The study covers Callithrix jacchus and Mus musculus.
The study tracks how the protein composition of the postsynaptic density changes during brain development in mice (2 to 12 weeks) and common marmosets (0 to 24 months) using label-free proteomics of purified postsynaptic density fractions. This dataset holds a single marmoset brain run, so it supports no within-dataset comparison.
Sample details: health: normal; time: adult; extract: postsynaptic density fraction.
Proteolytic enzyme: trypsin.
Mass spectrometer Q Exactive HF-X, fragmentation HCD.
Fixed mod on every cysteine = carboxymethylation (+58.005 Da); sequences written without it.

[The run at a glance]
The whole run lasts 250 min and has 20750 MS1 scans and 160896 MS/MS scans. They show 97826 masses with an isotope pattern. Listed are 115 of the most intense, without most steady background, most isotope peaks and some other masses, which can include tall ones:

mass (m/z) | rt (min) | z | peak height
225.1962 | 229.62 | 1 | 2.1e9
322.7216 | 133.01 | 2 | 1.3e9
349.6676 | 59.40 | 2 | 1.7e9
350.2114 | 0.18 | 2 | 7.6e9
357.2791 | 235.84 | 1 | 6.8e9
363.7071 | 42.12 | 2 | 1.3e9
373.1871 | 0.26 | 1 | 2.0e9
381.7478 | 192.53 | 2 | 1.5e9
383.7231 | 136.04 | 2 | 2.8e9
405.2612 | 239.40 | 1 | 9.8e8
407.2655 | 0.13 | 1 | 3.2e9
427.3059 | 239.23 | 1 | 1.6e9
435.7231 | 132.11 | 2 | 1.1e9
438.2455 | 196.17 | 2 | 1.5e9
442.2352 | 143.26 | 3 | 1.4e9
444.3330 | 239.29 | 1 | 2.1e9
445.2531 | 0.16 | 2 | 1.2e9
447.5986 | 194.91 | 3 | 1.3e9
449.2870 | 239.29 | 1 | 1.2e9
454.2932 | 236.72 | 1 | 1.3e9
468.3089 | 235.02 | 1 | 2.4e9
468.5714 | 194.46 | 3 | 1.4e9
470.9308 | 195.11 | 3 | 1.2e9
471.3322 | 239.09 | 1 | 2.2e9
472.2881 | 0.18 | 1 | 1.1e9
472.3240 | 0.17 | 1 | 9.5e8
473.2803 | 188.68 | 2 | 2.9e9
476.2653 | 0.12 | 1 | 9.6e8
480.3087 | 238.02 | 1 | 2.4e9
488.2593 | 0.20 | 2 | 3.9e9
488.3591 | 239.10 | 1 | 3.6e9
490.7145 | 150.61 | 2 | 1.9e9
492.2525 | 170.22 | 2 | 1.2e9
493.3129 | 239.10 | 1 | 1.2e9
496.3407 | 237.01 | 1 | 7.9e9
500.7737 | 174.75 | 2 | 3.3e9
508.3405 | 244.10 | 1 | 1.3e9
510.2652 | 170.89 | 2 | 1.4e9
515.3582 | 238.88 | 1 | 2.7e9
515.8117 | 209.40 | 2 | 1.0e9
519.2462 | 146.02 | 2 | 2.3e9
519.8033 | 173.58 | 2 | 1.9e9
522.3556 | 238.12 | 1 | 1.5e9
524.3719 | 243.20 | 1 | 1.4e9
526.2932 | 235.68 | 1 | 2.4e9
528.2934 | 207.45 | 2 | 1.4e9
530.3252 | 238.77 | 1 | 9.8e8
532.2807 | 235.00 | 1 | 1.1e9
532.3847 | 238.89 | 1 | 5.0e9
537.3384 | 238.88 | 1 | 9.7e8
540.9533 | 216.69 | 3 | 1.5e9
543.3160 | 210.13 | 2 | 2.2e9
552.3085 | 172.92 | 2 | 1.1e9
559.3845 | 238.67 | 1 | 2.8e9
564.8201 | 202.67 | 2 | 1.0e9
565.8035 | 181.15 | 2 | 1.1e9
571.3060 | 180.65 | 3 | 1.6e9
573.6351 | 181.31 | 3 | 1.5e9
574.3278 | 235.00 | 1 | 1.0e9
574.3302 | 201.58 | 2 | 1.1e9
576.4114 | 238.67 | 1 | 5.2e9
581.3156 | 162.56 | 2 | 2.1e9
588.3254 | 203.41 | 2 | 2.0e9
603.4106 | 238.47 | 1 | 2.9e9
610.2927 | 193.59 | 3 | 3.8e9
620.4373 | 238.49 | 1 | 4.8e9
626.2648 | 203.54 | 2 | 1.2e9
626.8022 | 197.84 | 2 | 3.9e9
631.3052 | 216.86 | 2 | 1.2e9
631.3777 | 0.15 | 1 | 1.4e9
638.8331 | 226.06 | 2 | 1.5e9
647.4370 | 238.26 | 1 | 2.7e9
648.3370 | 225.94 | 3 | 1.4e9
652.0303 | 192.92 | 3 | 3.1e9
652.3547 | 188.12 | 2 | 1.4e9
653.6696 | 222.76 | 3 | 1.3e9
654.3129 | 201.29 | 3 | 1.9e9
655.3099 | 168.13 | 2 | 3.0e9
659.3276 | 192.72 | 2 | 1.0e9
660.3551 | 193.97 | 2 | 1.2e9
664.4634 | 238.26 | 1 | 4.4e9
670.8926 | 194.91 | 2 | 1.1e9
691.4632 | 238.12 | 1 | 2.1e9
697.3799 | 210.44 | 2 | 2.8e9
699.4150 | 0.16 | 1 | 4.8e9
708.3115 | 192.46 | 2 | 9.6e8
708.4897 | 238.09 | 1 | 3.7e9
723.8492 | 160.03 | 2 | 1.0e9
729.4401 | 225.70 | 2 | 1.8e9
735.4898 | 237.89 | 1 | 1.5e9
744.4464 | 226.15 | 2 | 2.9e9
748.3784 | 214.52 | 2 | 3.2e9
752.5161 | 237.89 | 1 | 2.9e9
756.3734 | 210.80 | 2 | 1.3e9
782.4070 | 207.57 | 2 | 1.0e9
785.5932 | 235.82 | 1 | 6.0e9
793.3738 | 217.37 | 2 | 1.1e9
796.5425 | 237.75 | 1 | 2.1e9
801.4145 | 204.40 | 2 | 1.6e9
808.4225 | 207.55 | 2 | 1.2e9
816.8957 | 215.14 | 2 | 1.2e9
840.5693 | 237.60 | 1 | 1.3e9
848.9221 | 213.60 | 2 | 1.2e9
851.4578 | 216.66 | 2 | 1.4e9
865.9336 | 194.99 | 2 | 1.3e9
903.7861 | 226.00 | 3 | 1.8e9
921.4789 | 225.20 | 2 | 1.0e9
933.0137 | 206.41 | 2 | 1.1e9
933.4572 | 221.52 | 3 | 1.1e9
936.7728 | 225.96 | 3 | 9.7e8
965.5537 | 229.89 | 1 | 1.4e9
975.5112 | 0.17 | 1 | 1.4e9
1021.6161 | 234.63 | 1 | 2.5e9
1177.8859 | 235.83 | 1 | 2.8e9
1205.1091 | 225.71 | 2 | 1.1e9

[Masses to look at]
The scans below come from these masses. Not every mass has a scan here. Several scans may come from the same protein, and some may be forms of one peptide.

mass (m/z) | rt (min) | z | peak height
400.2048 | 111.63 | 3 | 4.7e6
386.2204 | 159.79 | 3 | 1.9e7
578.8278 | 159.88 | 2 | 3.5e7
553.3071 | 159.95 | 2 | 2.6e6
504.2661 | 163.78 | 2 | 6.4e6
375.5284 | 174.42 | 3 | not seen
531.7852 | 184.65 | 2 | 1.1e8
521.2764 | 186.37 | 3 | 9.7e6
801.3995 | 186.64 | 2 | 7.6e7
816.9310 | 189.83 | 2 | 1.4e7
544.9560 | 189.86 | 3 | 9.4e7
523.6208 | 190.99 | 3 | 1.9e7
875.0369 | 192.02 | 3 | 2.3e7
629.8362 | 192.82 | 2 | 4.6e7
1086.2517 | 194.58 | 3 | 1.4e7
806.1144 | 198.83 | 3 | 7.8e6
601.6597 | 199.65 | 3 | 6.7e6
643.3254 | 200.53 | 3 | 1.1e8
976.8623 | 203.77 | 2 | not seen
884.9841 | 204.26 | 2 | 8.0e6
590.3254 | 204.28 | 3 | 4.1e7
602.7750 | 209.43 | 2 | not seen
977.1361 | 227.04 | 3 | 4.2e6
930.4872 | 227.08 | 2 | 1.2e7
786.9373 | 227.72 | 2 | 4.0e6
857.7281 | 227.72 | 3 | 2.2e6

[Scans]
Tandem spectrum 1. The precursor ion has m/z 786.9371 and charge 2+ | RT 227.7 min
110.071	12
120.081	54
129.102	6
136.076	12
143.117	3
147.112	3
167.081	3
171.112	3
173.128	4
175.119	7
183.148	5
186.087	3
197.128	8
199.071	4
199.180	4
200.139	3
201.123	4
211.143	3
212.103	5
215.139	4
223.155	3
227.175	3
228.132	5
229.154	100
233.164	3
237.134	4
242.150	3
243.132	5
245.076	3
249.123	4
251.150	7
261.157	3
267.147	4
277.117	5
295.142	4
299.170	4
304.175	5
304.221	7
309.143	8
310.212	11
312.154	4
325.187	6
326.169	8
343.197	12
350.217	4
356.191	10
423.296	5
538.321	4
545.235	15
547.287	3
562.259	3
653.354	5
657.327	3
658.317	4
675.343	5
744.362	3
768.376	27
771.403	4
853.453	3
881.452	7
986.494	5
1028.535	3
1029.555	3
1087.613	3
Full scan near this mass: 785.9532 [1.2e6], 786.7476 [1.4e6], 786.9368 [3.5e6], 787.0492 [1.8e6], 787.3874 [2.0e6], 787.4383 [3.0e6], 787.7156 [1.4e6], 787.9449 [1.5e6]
Peptide: QFTNALLESLINPL
Match confidence: 0.85
Other candidates: none of these [0.15]
Fragment assignments: immonium F = 120.081, SL-CO internal = 173.128, NA internal = 186.087, LL-CO internal = 199.180, IN-CO internal = 200.139, SL internal = 201.123, y2-H2O = 211.143, NP internal = 212.103, LE-CO internal = 215.139, LL internal = 227.175, IN internal = 228.132, y2 = 229.154, LE internal = 243.132, FT internal = 249.123, NAL internal = 299.170, y3-H2O = 325.187, y3-NH3 = 326.169, y3 = 343.197, b5-NH3 = 545.235, b5 = 562.259, b6-H2O = 657.327, b6-NH3 = 658.317, b6 = 675.343, b7-NH3 = 771.403, b9-H2O = 986.494

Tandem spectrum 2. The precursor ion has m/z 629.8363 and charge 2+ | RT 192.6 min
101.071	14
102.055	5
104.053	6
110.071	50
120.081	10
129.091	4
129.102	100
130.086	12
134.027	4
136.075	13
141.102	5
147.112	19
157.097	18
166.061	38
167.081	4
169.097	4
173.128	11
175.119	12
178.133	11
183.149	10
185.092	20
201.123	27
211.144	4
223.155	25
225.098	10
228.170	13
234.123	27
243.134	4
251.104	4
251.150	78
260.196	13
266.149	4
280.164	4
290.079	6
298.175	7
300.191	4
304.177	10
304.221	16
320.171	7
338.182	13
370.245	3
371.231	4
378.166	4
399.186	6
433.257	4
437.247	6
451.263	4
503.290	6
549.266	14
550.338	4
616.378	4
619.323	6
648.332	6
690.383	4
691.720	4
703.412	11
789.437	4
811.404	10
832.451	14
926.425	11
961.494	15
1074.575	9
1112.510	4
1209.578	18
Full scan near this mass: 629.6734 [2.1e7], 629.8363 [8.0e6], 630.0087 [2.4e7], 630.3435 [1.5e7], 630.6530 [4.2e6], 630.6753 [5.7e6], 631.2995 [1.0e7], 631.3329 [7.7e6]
Peptide: SPLEESISQLR
Match confidence: 0.99
Fragment assignments: immonium Q = 101.071, immonium E = 102.055, a2 = 157.097, b2-H2O = 167.081, y1 = 175.119, b2 = 185.092, b3-H2O = 280.164, b3 = 298.175, y4 = 503.290, y5 = 616.378, y6 = 703.412, y7 = 832.451, y8 = 961.494, y9 = 1074.575
Likely also present: LHSLVKPSVDYVCQLK/3 at m/z 629.67, with y1 = 147.112, b2 = 251.150, y2 = 260.196, b3 = 338.182, b4 = 451.263, y4 = 549.266, b5 = 550.338, y6 = 811.404, y7 = 926.425, y10 = 1209.578

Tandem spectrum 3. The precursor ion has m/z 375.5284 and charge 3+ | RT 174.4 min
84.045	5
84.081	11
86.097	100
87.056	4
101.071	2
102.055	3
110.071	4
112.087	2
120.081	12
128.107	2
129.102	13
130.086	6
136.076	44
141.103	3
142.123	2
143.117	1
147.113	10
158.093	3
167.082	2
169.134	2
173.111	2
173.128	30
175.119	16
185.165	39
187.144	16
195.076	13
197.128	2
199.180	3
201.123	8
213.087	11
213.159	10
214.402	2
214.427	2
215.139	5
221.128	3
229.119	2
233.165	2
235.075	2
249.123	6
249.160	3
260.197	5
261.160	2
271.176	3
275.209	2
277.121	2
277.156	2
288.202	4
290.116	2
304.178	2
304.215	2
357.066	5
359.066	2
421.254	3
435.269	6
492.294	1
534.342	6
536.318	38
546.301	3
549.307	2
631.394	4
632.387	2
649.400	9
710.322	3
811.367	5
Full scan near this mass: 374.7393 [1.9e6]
Peptide: SLITCLCKK
Match confidence: 0.85
Other candidates: none of these [0.15]
Fragment assignments: immonium K-NH3 = 84.081, immonium L/I = 86.097, y1-H2O = 129.102, y1-NH3 = 130.086, y1 = 147.113, a2 = 173.128, b2 = 201.123, y2 = 275.209, y4 = 549.307, y5 = 710.322, y6 = 811.367

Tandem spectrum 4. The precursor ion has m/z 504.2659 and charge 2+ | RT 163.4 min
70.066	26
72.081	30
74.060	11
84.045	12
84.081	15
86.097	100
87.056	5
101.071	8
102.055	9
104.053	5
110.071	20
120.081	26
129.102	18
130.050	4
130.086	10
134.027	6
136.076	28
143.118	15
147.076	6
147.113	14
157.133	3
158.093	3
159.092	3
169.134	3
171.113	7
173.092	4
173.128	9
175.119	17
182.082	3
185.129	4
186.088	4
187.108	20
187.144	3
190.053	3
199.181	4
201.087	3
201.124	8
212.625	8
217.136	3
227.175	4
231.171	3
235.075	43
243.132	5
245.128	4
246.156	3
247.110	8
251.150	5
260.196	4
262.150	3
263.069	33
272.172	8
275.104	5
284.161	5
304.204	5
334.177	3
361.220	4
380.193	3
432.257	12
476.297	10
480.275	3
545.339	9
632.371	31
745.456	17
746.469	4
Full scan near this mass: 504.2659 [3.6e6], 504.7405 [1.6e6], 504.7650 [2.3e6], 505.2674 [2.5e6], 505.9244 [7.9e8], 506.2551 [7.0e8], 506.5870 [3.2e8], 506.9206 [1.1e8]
Peptide: TCISLAVSR
Match confidence: 0.90
Fragment assignments: immonium V = 72.081, a1 = 74.060, immonium L/I = 86.097, AV-CO internal = 143.118, LA-CO internal = 157.133, y1-NH3 = 158.093, AV internal = 171.113, IS-CO internal = 173.128, y1 = 175.119, LA internal = 185.129, VS internal = 187.108, IS internal = 201.124, a2 = 235.075, CI-CO internal = 247.110, y2 = 262.150, b2 = 263.069, CI internal = 275.104, y3 = 361.220, y4 = 432.257, y5 = 545.339, y6 = 632.371, y7 = 745.456

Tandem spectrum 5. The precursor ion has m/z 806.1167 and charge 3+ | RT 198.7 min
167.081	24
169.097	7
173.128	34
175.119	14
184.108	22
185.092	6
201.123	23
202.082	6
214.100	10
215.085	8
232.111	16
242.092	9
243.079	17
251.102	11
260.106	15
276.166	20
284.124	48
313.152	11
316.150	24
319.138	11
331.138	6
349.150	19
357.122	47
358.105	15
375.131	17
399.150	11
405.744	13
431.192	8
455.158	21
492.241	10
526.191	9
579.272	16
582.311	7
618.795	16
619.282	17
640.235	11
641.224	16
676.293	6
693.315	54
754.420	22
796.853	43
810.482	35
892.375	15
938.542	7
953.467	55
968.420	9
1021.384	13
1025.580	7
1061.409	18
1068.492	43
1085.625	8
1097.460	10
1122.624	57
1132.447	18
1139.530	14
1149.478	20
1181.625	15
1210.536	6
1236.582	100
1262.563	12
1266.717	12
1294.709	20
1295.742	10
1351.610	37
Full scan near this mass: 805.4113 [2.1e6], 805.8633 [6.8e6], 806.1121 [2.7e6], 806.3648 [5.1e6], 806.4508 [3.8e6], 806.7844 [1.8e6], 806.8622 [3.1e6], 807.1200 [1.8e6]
Peptide: RPASTAGLPTATGLPSGAPPGVATIR
Match confidence: 0.90
Fragment assignments: y1 = 175.119, y8(2+) = 405.744, b13-H2O(2+) = 582.311, b8 = 754.420, y8 = 810.482, y10 = 938.542, y11 = 1025.580, y12 = 1122.624, b13 = 1181.625, a14 = 1266.717, b14 = 1294.709
Likely also present: QMDPADFINSSETR/2 at m/z 805.86, with b2 = 260.106, y2 = 276.166, b3 = 375.131, y4 = 492.241, y5 = 579.272, y6 = 693.315, y8 = 953.467, y9 = 1068.492, y10 = 1139.530, y11 = 1236.582, y12 = 1351.610

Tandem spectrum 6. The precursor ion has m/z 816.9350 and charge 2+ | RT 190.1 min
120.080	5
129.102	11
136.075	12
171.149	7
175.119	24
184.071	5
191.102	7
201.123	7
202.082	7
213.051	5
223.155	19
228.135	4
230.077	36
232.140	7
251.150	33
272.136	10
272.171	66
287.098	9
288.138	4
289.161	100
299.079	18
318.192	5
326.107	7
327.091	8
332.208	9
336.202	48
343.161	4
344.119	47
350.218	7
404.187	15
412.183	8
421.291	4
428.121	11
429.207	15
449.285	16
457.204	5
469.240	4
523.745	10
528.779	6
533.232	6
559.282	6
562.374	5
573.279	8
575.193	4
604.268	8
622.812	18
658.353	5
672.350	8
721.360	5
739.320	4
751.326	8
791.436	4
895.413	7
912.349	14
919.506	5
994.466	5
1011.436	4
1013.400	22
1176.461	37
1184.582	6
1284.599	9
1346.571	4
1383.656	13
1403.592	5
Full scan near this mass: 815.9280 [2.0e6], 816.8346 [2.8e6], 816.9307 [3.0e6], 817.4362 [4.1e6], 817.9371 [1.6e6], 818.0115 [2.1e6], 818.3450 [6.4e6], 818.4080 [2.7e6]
Peptide: VVHLLNDQHMGVVTA
Match confidence: 0.99
Fragment assignments: a2 = 171.149, y2 = 191.102, b3-H2O = 318.192, b3 = 336.202, a4 = 421.291, b4 = 449.285, b9(2+) = 528.779, y6-H2O = 559.282, b5 = 562.374, b11(2+) = 622.812, b12(2+) = 672.350, b7 = 791.436, b8 = 919.506, y11 = 1184.582

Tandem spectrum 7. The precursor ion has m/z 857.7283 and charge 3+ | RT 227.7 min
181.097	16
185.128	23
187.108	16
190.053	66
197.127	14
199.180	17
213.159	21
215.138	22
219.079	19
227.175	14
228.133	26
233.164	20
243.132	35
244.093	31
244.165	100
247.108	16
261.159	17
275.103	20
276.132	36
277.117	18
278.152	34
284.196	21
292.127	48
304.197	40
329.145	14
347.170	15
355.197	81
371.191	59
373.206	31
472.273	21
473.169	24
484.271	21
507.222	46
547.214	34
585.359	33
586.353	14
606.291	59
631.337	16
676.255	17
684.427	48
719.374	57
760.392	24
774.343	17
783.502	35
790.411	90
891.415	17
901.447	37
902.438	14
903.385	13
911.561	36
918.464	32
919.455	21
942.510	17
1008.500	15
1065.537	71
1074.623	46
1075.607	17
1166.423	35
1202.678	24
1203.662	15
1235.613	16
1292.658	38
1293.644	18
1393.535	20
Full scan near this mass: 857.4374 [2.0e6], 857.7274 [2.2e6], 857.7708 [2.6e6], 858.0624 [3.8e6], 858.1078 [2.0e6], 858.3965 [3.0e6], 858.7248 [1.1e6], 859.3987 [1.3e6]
Peptide: [+42.0106]-M[+15.9949]ETAEKECGALGGLFQAIVNDMK
Match confidence: 0.99
Fragment assignments: b1 = 190.053, LGG internal = 228.133, y2 = 278.152, AIV internal = 284.196, VND internal = 329.145, FQA internal = 347.170, b4-H2O = 473.169, y4 = 507.222, y5 = 606.291, y6 = 719.374, y7 = 790.411, y8-NH3 = 901.447, y8 = 918.464, y9 = 1065.537, b10 = 1166.423, y12 = 1292.658

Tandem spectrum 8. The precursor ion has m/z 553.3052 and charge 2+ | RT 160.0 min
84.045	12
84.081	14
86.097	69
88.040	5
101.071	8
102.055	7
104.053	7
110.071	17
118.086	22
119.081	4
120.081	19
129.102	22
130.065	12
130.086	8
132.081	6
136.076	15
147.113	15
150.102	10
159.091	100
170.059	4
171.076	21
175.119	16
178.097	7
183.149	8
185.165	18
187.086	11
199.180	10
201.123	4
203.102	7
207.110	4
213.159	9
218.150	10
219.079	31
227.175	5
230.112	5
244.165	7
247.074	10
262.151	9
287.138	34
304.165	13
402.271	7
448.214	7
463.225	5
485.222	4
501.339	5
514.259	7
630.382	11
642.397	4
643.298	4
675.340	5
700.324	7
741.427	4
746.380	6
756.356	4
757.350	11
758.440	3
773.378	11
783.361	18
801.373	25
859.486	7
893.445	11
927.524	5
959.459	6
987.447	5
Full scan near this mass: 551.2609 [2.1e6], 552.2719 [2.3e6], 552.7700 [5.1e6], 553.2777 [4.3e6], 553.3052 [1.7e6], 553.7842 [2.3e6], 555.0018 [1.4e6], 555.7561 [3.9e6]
Peptide: IVFAQVSGER
Match confidence: 0.99
Fragment assignments: immonium E-H2O = 84.045, immonium L/I = 86.097, immonium Q = 101.071, immonium E = 102.055, immonium F = 120.081, y1 = 175.119, a2 = 185.165, b2 = 213.159, y2-NH3 = 287.138, y2 = 304.165, y4 = 448.214, y6 = 675.340, y7 = 746.380, y8 = 893.445

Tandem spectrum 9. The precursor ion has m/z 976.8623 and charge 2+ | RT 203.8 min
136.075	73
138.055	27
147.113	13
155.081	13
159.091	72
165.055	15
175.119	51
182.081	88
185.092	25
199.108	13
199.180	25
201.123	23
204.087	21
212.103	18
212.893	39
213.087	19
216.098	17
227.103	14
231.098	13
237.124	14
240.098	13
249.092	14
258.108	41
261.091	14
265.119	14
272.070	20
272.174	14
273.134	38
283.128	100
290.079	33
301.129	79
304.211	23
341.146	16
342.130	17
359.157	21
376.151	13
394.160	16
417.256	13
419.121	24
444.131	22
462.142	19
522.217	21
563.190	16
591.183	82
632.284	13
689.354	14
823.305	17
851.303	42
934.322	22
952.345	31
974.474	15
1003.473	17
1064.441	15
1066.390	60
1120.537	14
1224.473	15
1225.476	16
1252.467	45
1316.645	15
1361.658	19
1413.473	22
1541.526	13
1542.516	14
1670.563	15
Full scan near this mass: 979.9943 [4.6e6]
Peptide: HYCEPYTNWCQETY
Match confidence: 0.99
Fragment assignments: immonium Y = 136.075, immonium W = 159.091, y1 = 182.081, EP-CO internal = 199.108, ET-H2O internal = 213.087, TN internal = 216.098, EP internal = 227.103, ET internal = 231.098, QE-H2O internal = 240.098, QE internal = 258.108, y2-H2O = 265.119, a2 = 273.134, y2 = 283.128, CQ internal = 290.079, b2 = 301.129, QET-H2O internal = 341.146, QET internal = 359.157, y3-H2O = 394.160, CQE internal = 419.121, b3-H2O = 444.131, b3 = 462.142, y4-H2O = 522.217, a4 = 563.190, b4 = 591.183, a6 = 823.305, b6 = 851.303, b7-H2O = 934.322, b7 = 952.345, b8 = 1066.390, a9 = 1224.473, a9 iso1 = 1225.476, b9 = 1252.467, b10 = 1413.473, b11 = 1541.526, b12 = 1670.563

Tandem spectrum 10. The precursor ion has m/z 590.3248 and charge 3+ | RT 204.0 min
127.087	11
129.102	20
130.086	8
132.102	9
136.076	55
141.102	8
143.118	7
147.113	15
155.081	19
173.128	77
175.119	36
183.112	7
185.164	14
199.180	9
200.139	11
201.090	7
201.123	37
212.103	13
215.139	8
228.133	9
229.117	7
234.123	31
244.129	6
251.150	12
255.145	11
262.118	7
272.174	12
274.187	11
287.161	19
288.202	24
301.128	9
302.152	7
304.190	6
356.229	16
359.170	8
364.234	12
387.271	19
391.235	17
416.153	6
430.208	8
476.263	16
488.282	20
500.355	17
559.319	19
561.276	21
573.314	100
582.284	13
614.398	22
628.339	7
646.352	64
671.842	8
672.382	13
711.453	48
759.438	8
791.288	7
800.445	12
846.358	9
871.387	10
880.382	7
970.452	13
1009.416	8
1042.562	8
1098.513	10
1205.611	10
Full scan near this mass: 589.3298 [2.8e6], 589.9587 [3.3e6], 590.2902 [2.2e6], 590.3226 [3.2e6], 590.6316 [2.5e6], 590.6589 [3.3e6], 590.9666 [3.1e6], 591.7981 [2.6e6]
Peptide: SLIIHYDSEPNLLVR
Match confidence: 0.99
Fragment assignments: immonium Y = 136.076, a2 = 173.128, y1 = 175.119, b2-H2O = 183.112, b2 = 201.123, y2 = 274.187, y6(2+) = 356.229, IIH internal = 364.234, y3 = 387.271, HYD internal = 416.153, y4 = 500.355, y5 = 614.398, y11(2+) = 671.842, y6 = 711.453, y10 = 1205.611

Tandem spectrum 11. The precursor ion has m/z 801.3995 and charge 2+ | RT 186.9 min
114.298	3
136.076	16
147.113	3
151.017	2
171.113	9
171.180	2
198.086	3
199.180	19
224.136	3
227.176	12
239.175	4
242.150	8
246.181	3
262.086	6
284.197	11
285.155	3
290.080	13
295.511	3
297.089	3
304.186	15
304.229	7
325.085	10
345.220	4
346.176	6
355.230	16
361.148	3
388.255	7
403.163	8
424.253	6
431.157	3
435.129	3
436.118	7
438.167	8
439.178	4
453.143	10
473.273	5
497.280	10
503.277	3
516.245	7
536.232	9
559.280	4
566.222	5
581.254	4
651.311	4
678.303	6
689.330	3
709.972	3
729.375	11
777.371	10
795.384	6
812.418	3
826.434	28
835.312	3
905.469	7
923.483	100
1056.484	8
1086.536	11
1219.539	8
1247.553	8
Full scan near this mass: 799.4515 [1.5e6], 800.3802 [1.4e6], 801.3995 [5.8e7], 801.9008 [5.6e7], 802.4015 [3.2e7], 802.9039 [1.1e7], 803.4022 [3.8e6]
Peptide: LLQCYPPPEDAAVK
Match confidence: 0.99
Fragment assignments: immonium Y = 136.076, y1 = 147.113, AV internal = 171.113, a2 = 199.180, b2 = 227.176, LQ internal = 242.150, y2 = 246.181, QC-CO internal = 262.086, QC internal = 290.080, CY-CO internal = 297.089, CY internal = 325.085, b3 = 355.230, y4 = 388.255, LQC internal = 403.163, PPED internal = 439.178, QCY internal = 453.143, y5 = 503.277, b4 = 516.245, PPPED internal = 536.232, LQCY internal = 566.222, PPEDAA internal = 581.254, y7 = 729.375, y8 = 826.434, y9-H2O = 905.469, y9 = 923.483, y10 = 1086.536, y11 = 1247.553

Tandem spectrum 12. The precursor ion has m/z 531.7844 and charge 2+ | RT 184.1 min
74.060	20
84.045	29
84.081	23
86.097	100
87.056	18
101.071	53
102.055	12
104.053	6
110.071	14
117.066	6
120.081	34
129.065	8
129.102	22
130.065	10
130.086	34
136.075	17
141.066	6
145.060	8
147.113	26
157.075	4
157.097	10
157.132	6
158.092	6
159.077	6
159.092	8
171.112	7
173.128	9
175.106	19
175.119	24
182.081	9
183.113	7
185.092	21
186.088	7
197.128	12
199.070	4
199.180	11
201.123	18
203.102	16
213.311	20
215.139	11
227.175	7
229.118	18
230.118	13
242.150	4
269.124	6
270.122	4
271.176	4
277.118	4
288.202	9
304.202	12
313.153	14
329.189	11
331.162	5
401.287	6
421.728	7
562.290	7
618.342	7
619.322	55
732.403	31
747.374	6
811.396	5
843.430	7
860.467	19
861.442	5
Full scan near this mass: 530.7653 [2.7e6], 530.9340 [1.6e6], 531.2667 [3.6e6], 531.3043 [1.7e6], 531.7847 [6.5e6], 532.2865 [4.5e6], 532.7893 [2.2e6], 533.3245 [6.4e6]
Peptide: TTQIGCLLR
Match confidence: 0.99
Fragment assignments: a1 = 74.060, immonium Q-NH3 = 84.045, immonium L/I = 86.097, immonium Q = 101.071, y1-NH3 = 158.092, a2 = 175.106, y1 = 175.119, b2-H2O = 185.092, b2 = 203.102, y2-NH3 = 271.176, y2 = 288.202, b3-H2O = 313.153, b3 = 331.162, y3 = 401.287, y5 = 619.322, y6 = 732.403, y7-NH3 = 843.430, y7 = 860.467

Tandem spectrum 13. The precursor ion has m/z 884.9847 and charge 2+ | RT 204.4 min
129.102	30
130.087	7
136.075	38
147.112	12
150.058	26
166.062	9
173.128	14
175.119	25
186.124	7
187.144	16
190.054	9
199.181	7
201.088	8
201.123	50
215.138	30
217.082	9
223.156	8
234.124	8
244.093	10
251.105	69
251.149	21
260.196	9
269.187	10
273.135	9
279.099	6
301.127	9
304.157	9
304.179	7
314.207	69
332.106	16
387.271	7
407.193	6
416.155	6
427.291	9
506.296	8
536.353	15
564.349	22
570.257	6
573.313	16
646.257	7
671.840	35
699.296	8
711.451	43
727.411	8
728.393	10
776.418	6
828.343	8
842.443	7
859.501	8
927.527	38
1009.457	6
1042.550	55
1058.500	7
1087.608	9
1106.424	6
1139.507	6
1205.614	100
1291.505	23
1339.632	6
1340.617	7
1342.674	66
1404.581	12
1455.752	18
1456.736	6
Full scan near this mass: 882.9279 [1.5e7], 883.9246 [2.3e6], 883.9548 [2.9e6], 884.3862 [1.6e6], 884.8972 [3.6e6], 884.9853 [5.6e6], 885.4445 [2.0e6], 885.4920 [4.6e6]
Same neutral mass as scan 10, in a different charge state and at about the same time. Recurring here: scan 10's b2, y1, y3, y6, y10 and y11(2+).
Peptide: SLIIHYDSEPNLLVR
Match confidence: 0.99
Fragment assignments: immonium Y = 136.075, a2 = 173.128, y1 = 175.119, b2 = 201.123, SE internal = 217.082, IH-CO internal = 223.156, IH internal = 251.149, HY-CO internal = 273.135, YD internal = 279.099, HY internal = 301.127, b3 = 314.207, DSE internal = 332.106, y3 = 387.271, HYD internal = 416.155, b4 = 427.291, a5 = 536.353, b5 = 564.349, y11(2+) = 671.840, y6 = 711.451, b6 = 727.411, y13-NH3(2+) = 776.418, b7 = 842.443, y8 = 927.527, y9 = 1042.550, y10 = 1205.614, y11 = 1342.674, y12 = 1455.752

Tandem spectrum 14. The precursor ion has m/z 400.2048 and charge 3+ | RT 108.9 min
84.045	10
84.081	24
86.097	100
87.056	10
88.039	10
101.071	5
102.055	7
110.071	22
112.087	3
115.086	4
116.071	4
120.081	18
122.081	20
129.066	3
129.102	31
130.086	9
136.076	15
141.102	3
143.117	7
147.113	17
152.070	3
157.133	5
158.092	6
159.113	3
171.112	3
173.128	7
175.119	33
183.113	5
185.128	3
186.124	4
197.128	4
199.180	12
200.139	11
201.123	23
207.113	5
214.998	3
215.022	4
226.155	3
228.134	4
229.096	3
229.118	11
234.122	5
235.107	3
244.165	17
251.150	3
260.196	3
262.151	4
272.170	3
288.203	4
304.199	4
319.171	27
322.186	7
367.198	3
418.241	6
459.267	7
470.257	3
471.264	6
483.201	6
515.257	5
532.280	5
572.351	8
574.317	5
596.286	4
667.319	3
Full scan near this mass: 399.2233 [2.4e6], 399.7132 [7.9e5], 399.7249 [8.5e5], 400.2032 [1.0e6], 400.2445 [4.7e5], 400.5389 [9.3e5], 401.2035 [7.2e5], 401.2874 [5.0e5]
Peptide: ALHCIANVGSR
Match confidence: 0.99
Fragment assignments: immonium L/I = 86.097, immonium N = 87.056, immonium H = 110.071, immonium R-NH3 = 112.087, a2 = 157.133, y1-NH3 = 158.092, y1 = 175.119, b2 = 185.128, y2 = 262.151, y3 = 319.171, b3 = 322.186, y4 = 418.241, b4 = 483.201, y5-NH3 = 515.257, y5 = 532.280, b5 = 596.286, b6 = 667.319

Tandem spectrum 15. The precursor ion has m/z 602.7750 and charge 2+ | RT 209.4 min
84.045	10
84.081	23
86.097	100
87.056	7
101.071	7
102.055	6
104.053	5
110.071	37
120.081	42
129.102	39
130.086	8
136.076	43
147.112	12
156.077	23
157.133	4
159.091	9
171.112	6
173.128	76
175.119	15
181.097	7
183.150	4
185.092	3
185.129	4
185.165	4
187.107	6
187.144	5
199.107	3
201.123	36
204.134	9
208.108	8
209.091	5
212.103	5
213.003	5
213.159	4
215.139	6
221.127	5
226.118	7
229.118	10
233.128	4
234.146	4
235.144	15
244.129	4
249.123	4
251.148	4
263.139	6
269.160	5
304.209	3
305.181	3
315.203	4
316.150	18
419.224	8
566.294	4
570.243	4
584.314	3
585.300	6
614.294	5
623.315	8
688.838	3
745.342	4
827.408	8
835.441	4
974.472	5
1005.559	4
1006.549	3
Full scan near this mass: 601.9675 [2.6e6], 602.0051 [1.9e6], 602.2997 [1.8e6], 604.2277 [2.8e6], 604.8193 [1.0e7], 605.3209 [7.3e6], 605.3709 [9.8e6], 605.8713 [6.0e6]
Peptide: NPTFMCLALH
Match confidence: 0.30
Other candidates: none of these [0.70]
Fragment assignments: immonium L/I = 86.097, a1 = 87.056, immonium M = 104.053, immonium H = 110.071, immonium F = 120.081, y1 = 156.077, b2 = 212.103, y2-H2O = 251.148, y2 = 269.160, y5 = 614.294, y6 = 745.342

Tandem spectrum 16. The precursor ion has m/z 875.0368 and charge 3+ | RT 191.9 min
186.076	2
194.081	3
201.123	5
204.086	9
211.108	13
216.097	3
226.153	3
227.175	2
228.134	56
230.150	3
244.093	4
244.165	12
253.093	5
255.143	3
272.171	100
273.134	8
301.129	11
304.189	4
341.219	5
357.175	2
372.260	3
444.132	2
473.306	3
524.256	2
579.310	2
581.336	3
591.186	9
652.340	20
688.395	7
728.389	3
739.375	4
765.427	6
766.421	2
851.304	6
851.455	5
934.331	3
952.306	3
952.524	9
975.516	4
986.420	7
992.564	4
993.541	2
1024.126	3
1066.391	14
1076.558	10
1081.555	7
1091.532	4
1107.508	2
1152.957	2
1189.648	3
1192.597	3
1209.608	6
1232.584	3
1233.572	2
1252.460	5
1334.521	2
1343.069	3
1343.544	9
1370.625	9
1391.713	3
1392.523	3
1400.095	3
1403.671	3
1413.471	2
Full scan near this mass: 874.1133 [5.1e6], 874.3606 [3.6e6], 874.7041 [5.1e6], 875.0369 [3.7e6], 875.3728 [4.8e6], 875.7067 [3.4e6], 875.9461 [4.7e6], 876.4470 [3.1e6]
Peptide: HYCEPYTNWCQETYSQTKPK via the M+1 peak
Match confidence: 0.99
Fragment assignments: y2-H2O = 226.153, y2 = 244.165, a2 = 273.134, b2 = 301.129, y3 = 372.260, b3-H2O = 444.132, y4 = 473.306, b4 = 591.186, y6 = 688.395, b6 = 851.304, y7 = 851.455, b7-H2O = 934.331, y8 = 952.524, b8 = 1066.391, y9 = 1081.555, y18-NH3(2+) = 1152.957, y10-NH3 = 1192.597, y10 = 1209.608, b9 = 1252.460, y11 = 1370.625, b10 = 1413.471

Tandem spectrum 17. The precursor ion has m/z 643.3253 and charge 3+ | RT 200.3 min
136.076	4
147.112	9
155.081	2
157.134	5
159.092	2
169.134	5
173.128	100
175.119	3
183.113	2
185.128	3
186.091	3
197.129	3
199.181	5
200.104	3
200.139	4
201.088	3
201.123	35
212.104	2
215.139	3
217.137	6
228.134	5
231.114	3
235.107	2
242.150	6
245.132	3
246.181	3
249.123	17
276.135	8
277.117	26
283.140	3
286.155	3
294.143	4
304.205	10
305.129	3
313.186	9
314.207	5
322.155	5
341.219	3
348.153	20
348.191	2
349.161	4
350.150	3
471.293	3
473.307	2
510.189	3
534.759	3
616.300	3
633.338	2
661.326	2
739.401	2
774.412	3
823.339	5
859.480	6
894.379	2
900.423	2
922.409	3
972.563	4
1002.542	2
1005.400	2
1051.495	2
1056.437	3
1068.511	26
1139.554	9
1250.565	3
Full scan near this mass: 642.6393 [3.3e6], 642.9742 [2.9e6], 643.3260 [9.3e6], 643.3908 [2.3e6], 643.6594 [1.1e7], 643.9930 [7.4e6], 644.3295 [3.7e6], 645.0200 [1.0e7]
Peptide: TVFEALQAPACHENLVK
Match confidence: 0.99
Fragment assignments: y1 = 147.112, AL-CO internal = 157.134, a2 = 173.128, b2-H2O = 183.113, AL internal = 185.128, QA internal = 200.104, NL-CO internal = 200.139, EA internal = 201.088, b2 = 201.123, NL internal = 228.134, LQ internal = 242.150, y2 = 246.181, FE-CO internal = 249.123, FE internal = 277.117, ALQ internal = 313.186, FEA internal = 348.153, b3 = 348.191, y4 = 473.307, y9(2+) = 534.759, y6 = 739.401, y7 = 900.423, y9-NH3 = 1051.495, y9 = 1068.511, y10 = 1139.554

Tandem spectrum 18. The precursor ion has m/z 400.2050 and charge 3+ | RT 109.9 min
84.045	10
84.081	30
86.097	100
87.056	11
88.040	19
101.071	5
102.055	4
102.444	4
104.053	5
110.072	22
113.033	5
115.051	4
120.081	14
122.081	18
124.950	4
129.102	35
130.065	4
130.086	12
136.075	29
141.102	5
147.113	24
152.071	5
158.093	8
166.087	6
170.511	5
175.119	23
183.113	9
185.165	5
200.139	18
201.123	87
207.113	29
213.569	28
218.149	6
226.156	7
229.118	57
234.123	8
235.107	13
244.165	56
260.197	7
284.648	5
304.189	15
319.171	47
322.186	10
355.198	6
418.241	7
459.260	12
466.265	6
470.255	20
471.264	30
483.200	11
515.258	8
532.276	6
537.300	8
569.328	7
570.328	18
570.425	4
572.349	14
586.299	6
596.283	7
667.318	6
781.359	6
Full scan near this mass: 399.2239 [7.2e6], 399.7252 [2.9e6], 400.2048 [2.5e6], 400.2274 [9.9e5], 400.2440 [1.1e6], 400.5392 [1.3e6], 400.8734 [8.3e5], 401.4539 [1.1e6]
The same precursor as scan 14. The peaks in common include that scan's b3, b4, b5, b6, y1, y3, y4 and y5.
Peptide: ALHCIANVGSR
Match confidence: 0.99
Fragment assignments: immonium L/I = 86.097, immonium N = 87.056, immonium H = 110.072, y1-NH3 = 158.093, y1 = 175.119, y3 = 319.171, b3 = 322.186, y4 = 418.241, b4 = 483.200, y5-NH3 = 515.258, y5 = 532.276, y6-NH3 = 586.299, b5 = 596.283, b6 = 667.318, b7 = 781.359

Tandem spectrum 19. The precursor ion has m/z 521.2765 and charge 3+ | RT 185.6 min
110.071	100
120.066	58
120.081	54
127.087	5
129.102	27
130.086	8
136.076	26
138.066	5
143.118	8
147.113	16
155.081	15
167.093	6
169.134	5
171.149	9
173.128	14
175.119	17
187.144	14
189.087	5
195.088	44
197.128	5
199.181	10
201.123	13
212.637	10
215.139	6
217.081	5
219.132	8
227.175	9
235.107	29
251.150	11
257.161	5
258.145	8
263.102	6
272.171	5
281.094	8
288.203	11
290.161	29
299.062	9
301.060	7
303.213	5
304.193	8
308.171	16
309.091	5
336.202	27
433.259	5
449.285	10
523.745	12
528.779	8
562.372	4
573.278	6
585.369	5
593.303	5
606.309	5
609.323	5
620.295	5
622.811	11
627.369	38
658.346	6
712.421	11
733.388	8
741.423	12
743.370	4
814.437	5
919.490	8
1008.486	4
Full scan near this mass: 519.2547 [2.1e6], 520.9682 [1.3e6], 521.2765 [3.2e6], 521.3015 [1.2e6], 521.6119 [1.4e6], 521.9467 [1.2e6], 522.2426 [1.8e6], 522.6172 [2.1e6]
Compared with scan 6, the neutral mass is about 71.05 Da lighter. Shared peaks include scan 6's b3, b4, b5, b8, b9(2+) and b11(2+).
Peptide: VVHLLNDQHMGVVT
Match confidence: 0.99
Fragment assignments: immonium H = 110.071, y1 = 120.066, a2 = 171.149, y2-H2O = 201.123, y2 = 219.132, b3 = 336.202, b4 = 449.285, b9(2+) = 528.779, b5 = 562.372, b11(2+) = 622.811, b8 = 919.490

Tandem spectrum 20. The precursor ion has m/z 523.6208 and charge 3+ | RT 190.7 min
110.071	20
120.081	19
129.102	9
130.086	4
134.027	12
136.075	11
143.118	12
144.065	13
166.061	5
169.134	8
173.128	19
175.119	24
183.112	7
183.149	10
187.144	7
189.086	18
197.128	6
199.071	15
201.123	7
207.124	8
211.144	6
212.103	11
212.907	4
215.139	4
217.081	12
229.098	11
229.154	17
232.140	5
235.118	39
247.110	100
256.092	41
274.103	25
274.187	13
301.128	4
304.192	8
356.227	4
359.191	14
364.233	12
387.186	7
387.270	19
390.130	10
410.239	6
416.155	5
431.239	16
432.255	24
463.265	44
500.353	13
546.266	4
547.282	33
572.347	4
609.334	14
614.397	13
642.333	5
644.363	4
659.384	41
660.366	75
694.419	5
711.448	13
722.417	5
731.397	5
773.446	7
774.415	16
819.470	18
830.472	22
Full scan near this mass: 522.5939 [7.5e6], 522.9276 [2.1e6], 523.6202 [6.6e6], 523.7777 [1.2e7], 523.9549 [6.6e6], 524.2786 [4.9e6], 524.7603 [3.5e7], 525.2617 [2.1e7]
Relative to scan 10, this peptide measures about 200.11 Da lighter. The peaks in common include that scan's y1, y2, y3, y4, y5, y6 and y6(2+).
Peptide: IIHYDSEPNLLVR
Match confidence: 0.99
Fragment assignments: immonium H = 110.071, immonium Y = 136.075, y1 = 175.119, y2 = 274.187, y6(2+) = 356.227, b3 = 364.233, y3 = 387.270, y4 = 500.353, y5 = 614.397, y6-NH3 = 694.419, y6 = 711.448

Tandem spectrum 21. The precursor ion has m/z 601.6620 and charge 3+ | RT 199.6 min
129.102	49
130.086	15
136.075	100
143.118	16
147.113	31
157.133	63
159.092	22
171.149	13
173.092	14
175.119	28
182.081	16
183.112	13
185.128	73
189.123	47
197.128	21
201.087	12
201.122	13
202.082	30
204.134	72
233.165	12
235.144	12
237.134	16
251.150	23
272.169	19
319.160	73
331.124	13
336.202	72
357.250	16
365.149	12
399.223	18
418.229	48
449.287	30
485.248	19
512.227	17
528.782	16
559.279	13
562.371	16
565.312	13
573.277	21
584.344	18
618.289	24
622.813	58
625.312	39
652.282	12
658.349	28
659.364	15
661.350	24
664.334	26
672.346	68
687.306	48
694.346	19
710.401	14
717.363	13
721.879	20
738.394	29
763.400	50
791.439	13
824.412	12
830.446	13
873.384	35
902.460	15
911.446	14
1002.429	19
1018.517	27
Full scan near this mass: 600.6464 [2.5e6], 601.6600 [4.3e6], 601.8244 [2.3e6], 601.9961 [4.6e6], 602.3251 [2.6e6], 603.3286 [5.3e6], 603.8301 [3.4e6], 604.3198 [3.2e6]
Compared with scan 6, the neutral mass is about 170.11 Da heavier. Shared peaks include that scan's b3, b4, b5, b7, b9(2+), b11(2+) and b12(2+).
Peptide: VVHLLNDQHMGVVTAAV
Match confidence: 0.90
Fragment assignments: a2 = 171.149, y2 = 189.123, b3 = 336.202, b4 = 449.287, b9(2+) = 528.782, b5 = 562.371, b11(2+) = 622.813, b12(2+) = 672.346, b13(2+) = 721.879, b14-H2O(2+) = 763.400, b7 = 791.439

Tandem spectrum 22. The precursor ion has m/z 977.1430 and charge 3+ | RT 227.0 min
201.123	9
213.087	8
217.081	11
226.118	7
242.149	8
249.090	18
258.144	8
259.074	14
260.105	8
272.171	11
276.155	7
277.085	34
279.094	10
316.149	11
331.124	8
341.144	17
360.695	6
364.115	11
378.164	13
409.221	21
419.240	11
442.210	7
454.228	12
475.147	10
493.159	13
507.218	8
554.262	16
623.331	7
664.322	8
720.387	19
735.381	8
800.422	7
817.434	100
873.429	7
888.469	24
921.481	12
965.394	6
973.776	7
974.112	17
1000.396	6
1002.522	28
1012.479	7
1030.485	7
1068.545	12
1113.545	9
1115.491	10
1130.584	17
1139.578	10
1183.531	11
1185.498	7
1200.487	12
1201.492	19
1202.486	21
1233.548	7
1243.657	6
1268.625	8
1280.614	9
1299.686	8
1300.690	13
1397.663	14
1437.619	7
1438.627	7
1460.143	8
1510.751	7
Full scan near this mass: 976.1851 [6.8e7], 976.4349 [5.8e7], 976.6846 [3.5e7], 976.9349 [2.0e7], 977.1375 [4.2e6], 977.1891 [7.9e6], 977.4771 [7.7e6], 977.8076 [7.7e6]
Peptide: MQSLVQWGLDSYDYLQNAPPGFFPR
Match confidence: 0.90
Fragment assignments: b2 = 260.105, y2 = 272.171, LDS internal = 316.149, y6(2+) = 360.695, y7(2+) = 409.221, y3 = 419.240, b4-H2O = 442.210, y5 = 623.331, y6 = 720.387, y7 = 817.434, b7 = 873.429, y8 = 888.469, y9 = 1002.522, y10-NH3 = 1113.545, y10 = 1130.584, y11 = 1243.657

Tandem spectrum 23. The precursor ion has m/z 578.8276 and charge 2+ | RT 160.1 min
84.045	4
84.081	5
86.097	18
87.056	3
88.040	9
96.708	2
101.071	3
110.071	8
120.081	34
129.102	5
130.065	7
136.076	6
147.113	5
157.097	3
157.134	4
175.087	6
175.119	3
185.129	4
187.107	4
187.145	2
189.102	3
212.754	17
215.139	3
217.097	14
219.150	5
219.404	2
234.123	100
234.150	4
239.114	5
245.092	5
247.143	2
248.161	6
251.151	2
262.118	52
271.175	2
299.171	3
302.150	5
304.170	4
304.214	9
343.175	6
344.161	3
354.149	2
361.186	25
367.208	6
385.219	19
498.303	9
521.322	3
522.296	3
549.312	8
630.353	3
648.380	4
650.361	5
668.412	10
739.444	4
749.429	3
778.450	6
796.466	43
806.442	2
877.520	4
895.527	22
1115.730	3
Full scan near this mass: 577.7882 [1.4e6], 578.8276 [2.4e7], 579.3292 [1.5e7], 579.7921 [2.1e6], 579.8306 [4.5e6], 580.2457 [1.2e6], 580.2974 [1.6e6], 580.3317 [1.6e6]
Peptide: NFVGAGIIHTK
Match confidence: 0.99
Fragment assignments: immonium K-NH3 = 84.081, immonium L/I = 86.097, a1 = 87.056, immonium H = 110.071, immonium F = 120.081, y1-H2O = 129.102, y1 = 147.113, VG internal = 157.097, FV-CO internal = 219.150, a2 = 234.123, HT internal = 239.114, b2-NH3 = 245.092, FV internal = 247.143, y2 = 248.161, IH internal = 251.151, b2 = 262.118, GAGI internal = 299.171, b3-H2O = 343.175, b3-NH3 = 344.161, b3 = 361.186, y3-H2O = 367.208, y3 = 385.219, y4 = 498.303, y6 = 668.412, y7 = 739.444, y8-H2O = 778.450, y8 = 796.466, y9-H2O = 877.520, y9 = 895.527

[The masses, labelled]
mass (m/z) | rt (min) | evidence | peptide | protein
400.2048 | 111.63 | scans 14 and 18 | ALHCIANVGSR | a variant or close relative of AP2A1
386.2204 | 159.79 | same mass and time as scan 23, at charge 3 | NFVGAGIIHTK | a variant or close relative of AP2A1
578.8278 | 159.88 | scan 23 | NFVGAGIIHTK | a variant or close relative of AP2A1
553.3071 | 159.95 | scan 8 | IVFAQVSGER | APOO
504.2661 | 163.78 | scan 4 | TCISLAVSR | a variant or close relative of AP2A1
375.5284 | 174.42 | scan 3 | SLITCLCKK | a variant or close relative of AP2A1
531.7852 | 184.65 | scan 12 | TTQIGCLLR | a variant or close relative of AP2A1
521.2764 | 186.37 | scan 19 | VVHLLNDQHMGVVT | a variant or close relative of AP2A1
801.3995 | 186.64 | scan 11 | LLQCYPPPEDAAVK | a variant or close relative of AP2A1
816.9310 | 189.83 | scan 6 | VVHLLNDQHMGVVTA | a variant or close relative of AP2A1
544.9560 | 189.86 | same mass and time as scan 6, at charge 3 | VVHLLNDQHMGVVTA | a variant or close relative of AP2A1
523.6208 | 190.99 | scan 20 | IIHYDSEPNLLVR | a variant or close relative of AP2A1
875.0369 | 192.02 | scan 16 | HYCEPYTNWCQETYSQTKPK via the M+1 peak | APOO
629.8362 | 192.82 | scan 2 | SPLEESISQLR | APOO
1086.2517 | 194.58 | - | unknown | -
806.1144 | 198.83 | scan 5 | RPASTAGLPTATGLPSGAPPGVATIR | MTSS1L
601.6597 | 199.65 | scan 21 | VVHLLNDQHMGVVTAAV | a variant or close relative of AP2A1
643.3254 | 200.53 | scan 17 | TVFEALQAPACHENLVK | a variant or close relative of AP2A1
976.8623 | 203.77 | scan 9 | HYCEPYTNWCQETY | APOO
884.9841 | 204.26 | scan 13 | SLIIHYDSEPNLLVR | a variant or close relative of AP2A1
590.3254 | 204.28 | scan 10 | SLIIHYDSEPNLLVR | a variant or close relative of AP2A1
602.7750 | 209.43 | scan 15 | NPTFMCLALH (only a guess) | a variant or close relative of AP2A1, if the peptide is right
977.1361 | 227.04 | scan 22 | MQSLVQWGLDSYDYLQNAPPGFFPR | APOO
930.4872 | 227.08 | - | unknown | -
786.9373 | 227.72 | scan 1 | QFTNALLESLINPL | MTSS1L
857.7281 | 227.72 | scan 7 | [+42.0106]-M[+15.9949]ETAEKECGALGGLFQAIVNDMK | MTSS1L

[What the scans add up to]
- Scans 1, 5 and 7: 3 peptides of MTSS1-like protein (MTSS1L, U3CTF6). These scans cover residues 1-23, 94-107 and 535-560 of its 742 residues.
- Scans 2, 8, 9, 16 and 22: 5 peptides of MICOS complex subunit (APOO, F7I3B9). These scans cover residues 64-119 and 162-171 of its 205 residues.
- Scans 3, 4, 6, 10, 11, 12, 13, 14, 17, 18, 19, 20, 21 and 23: 12 peptides of AP-2 complex subunit alpha (AP2A1, U3CAN6) or of its close relatives. Scan 15 may belong here too.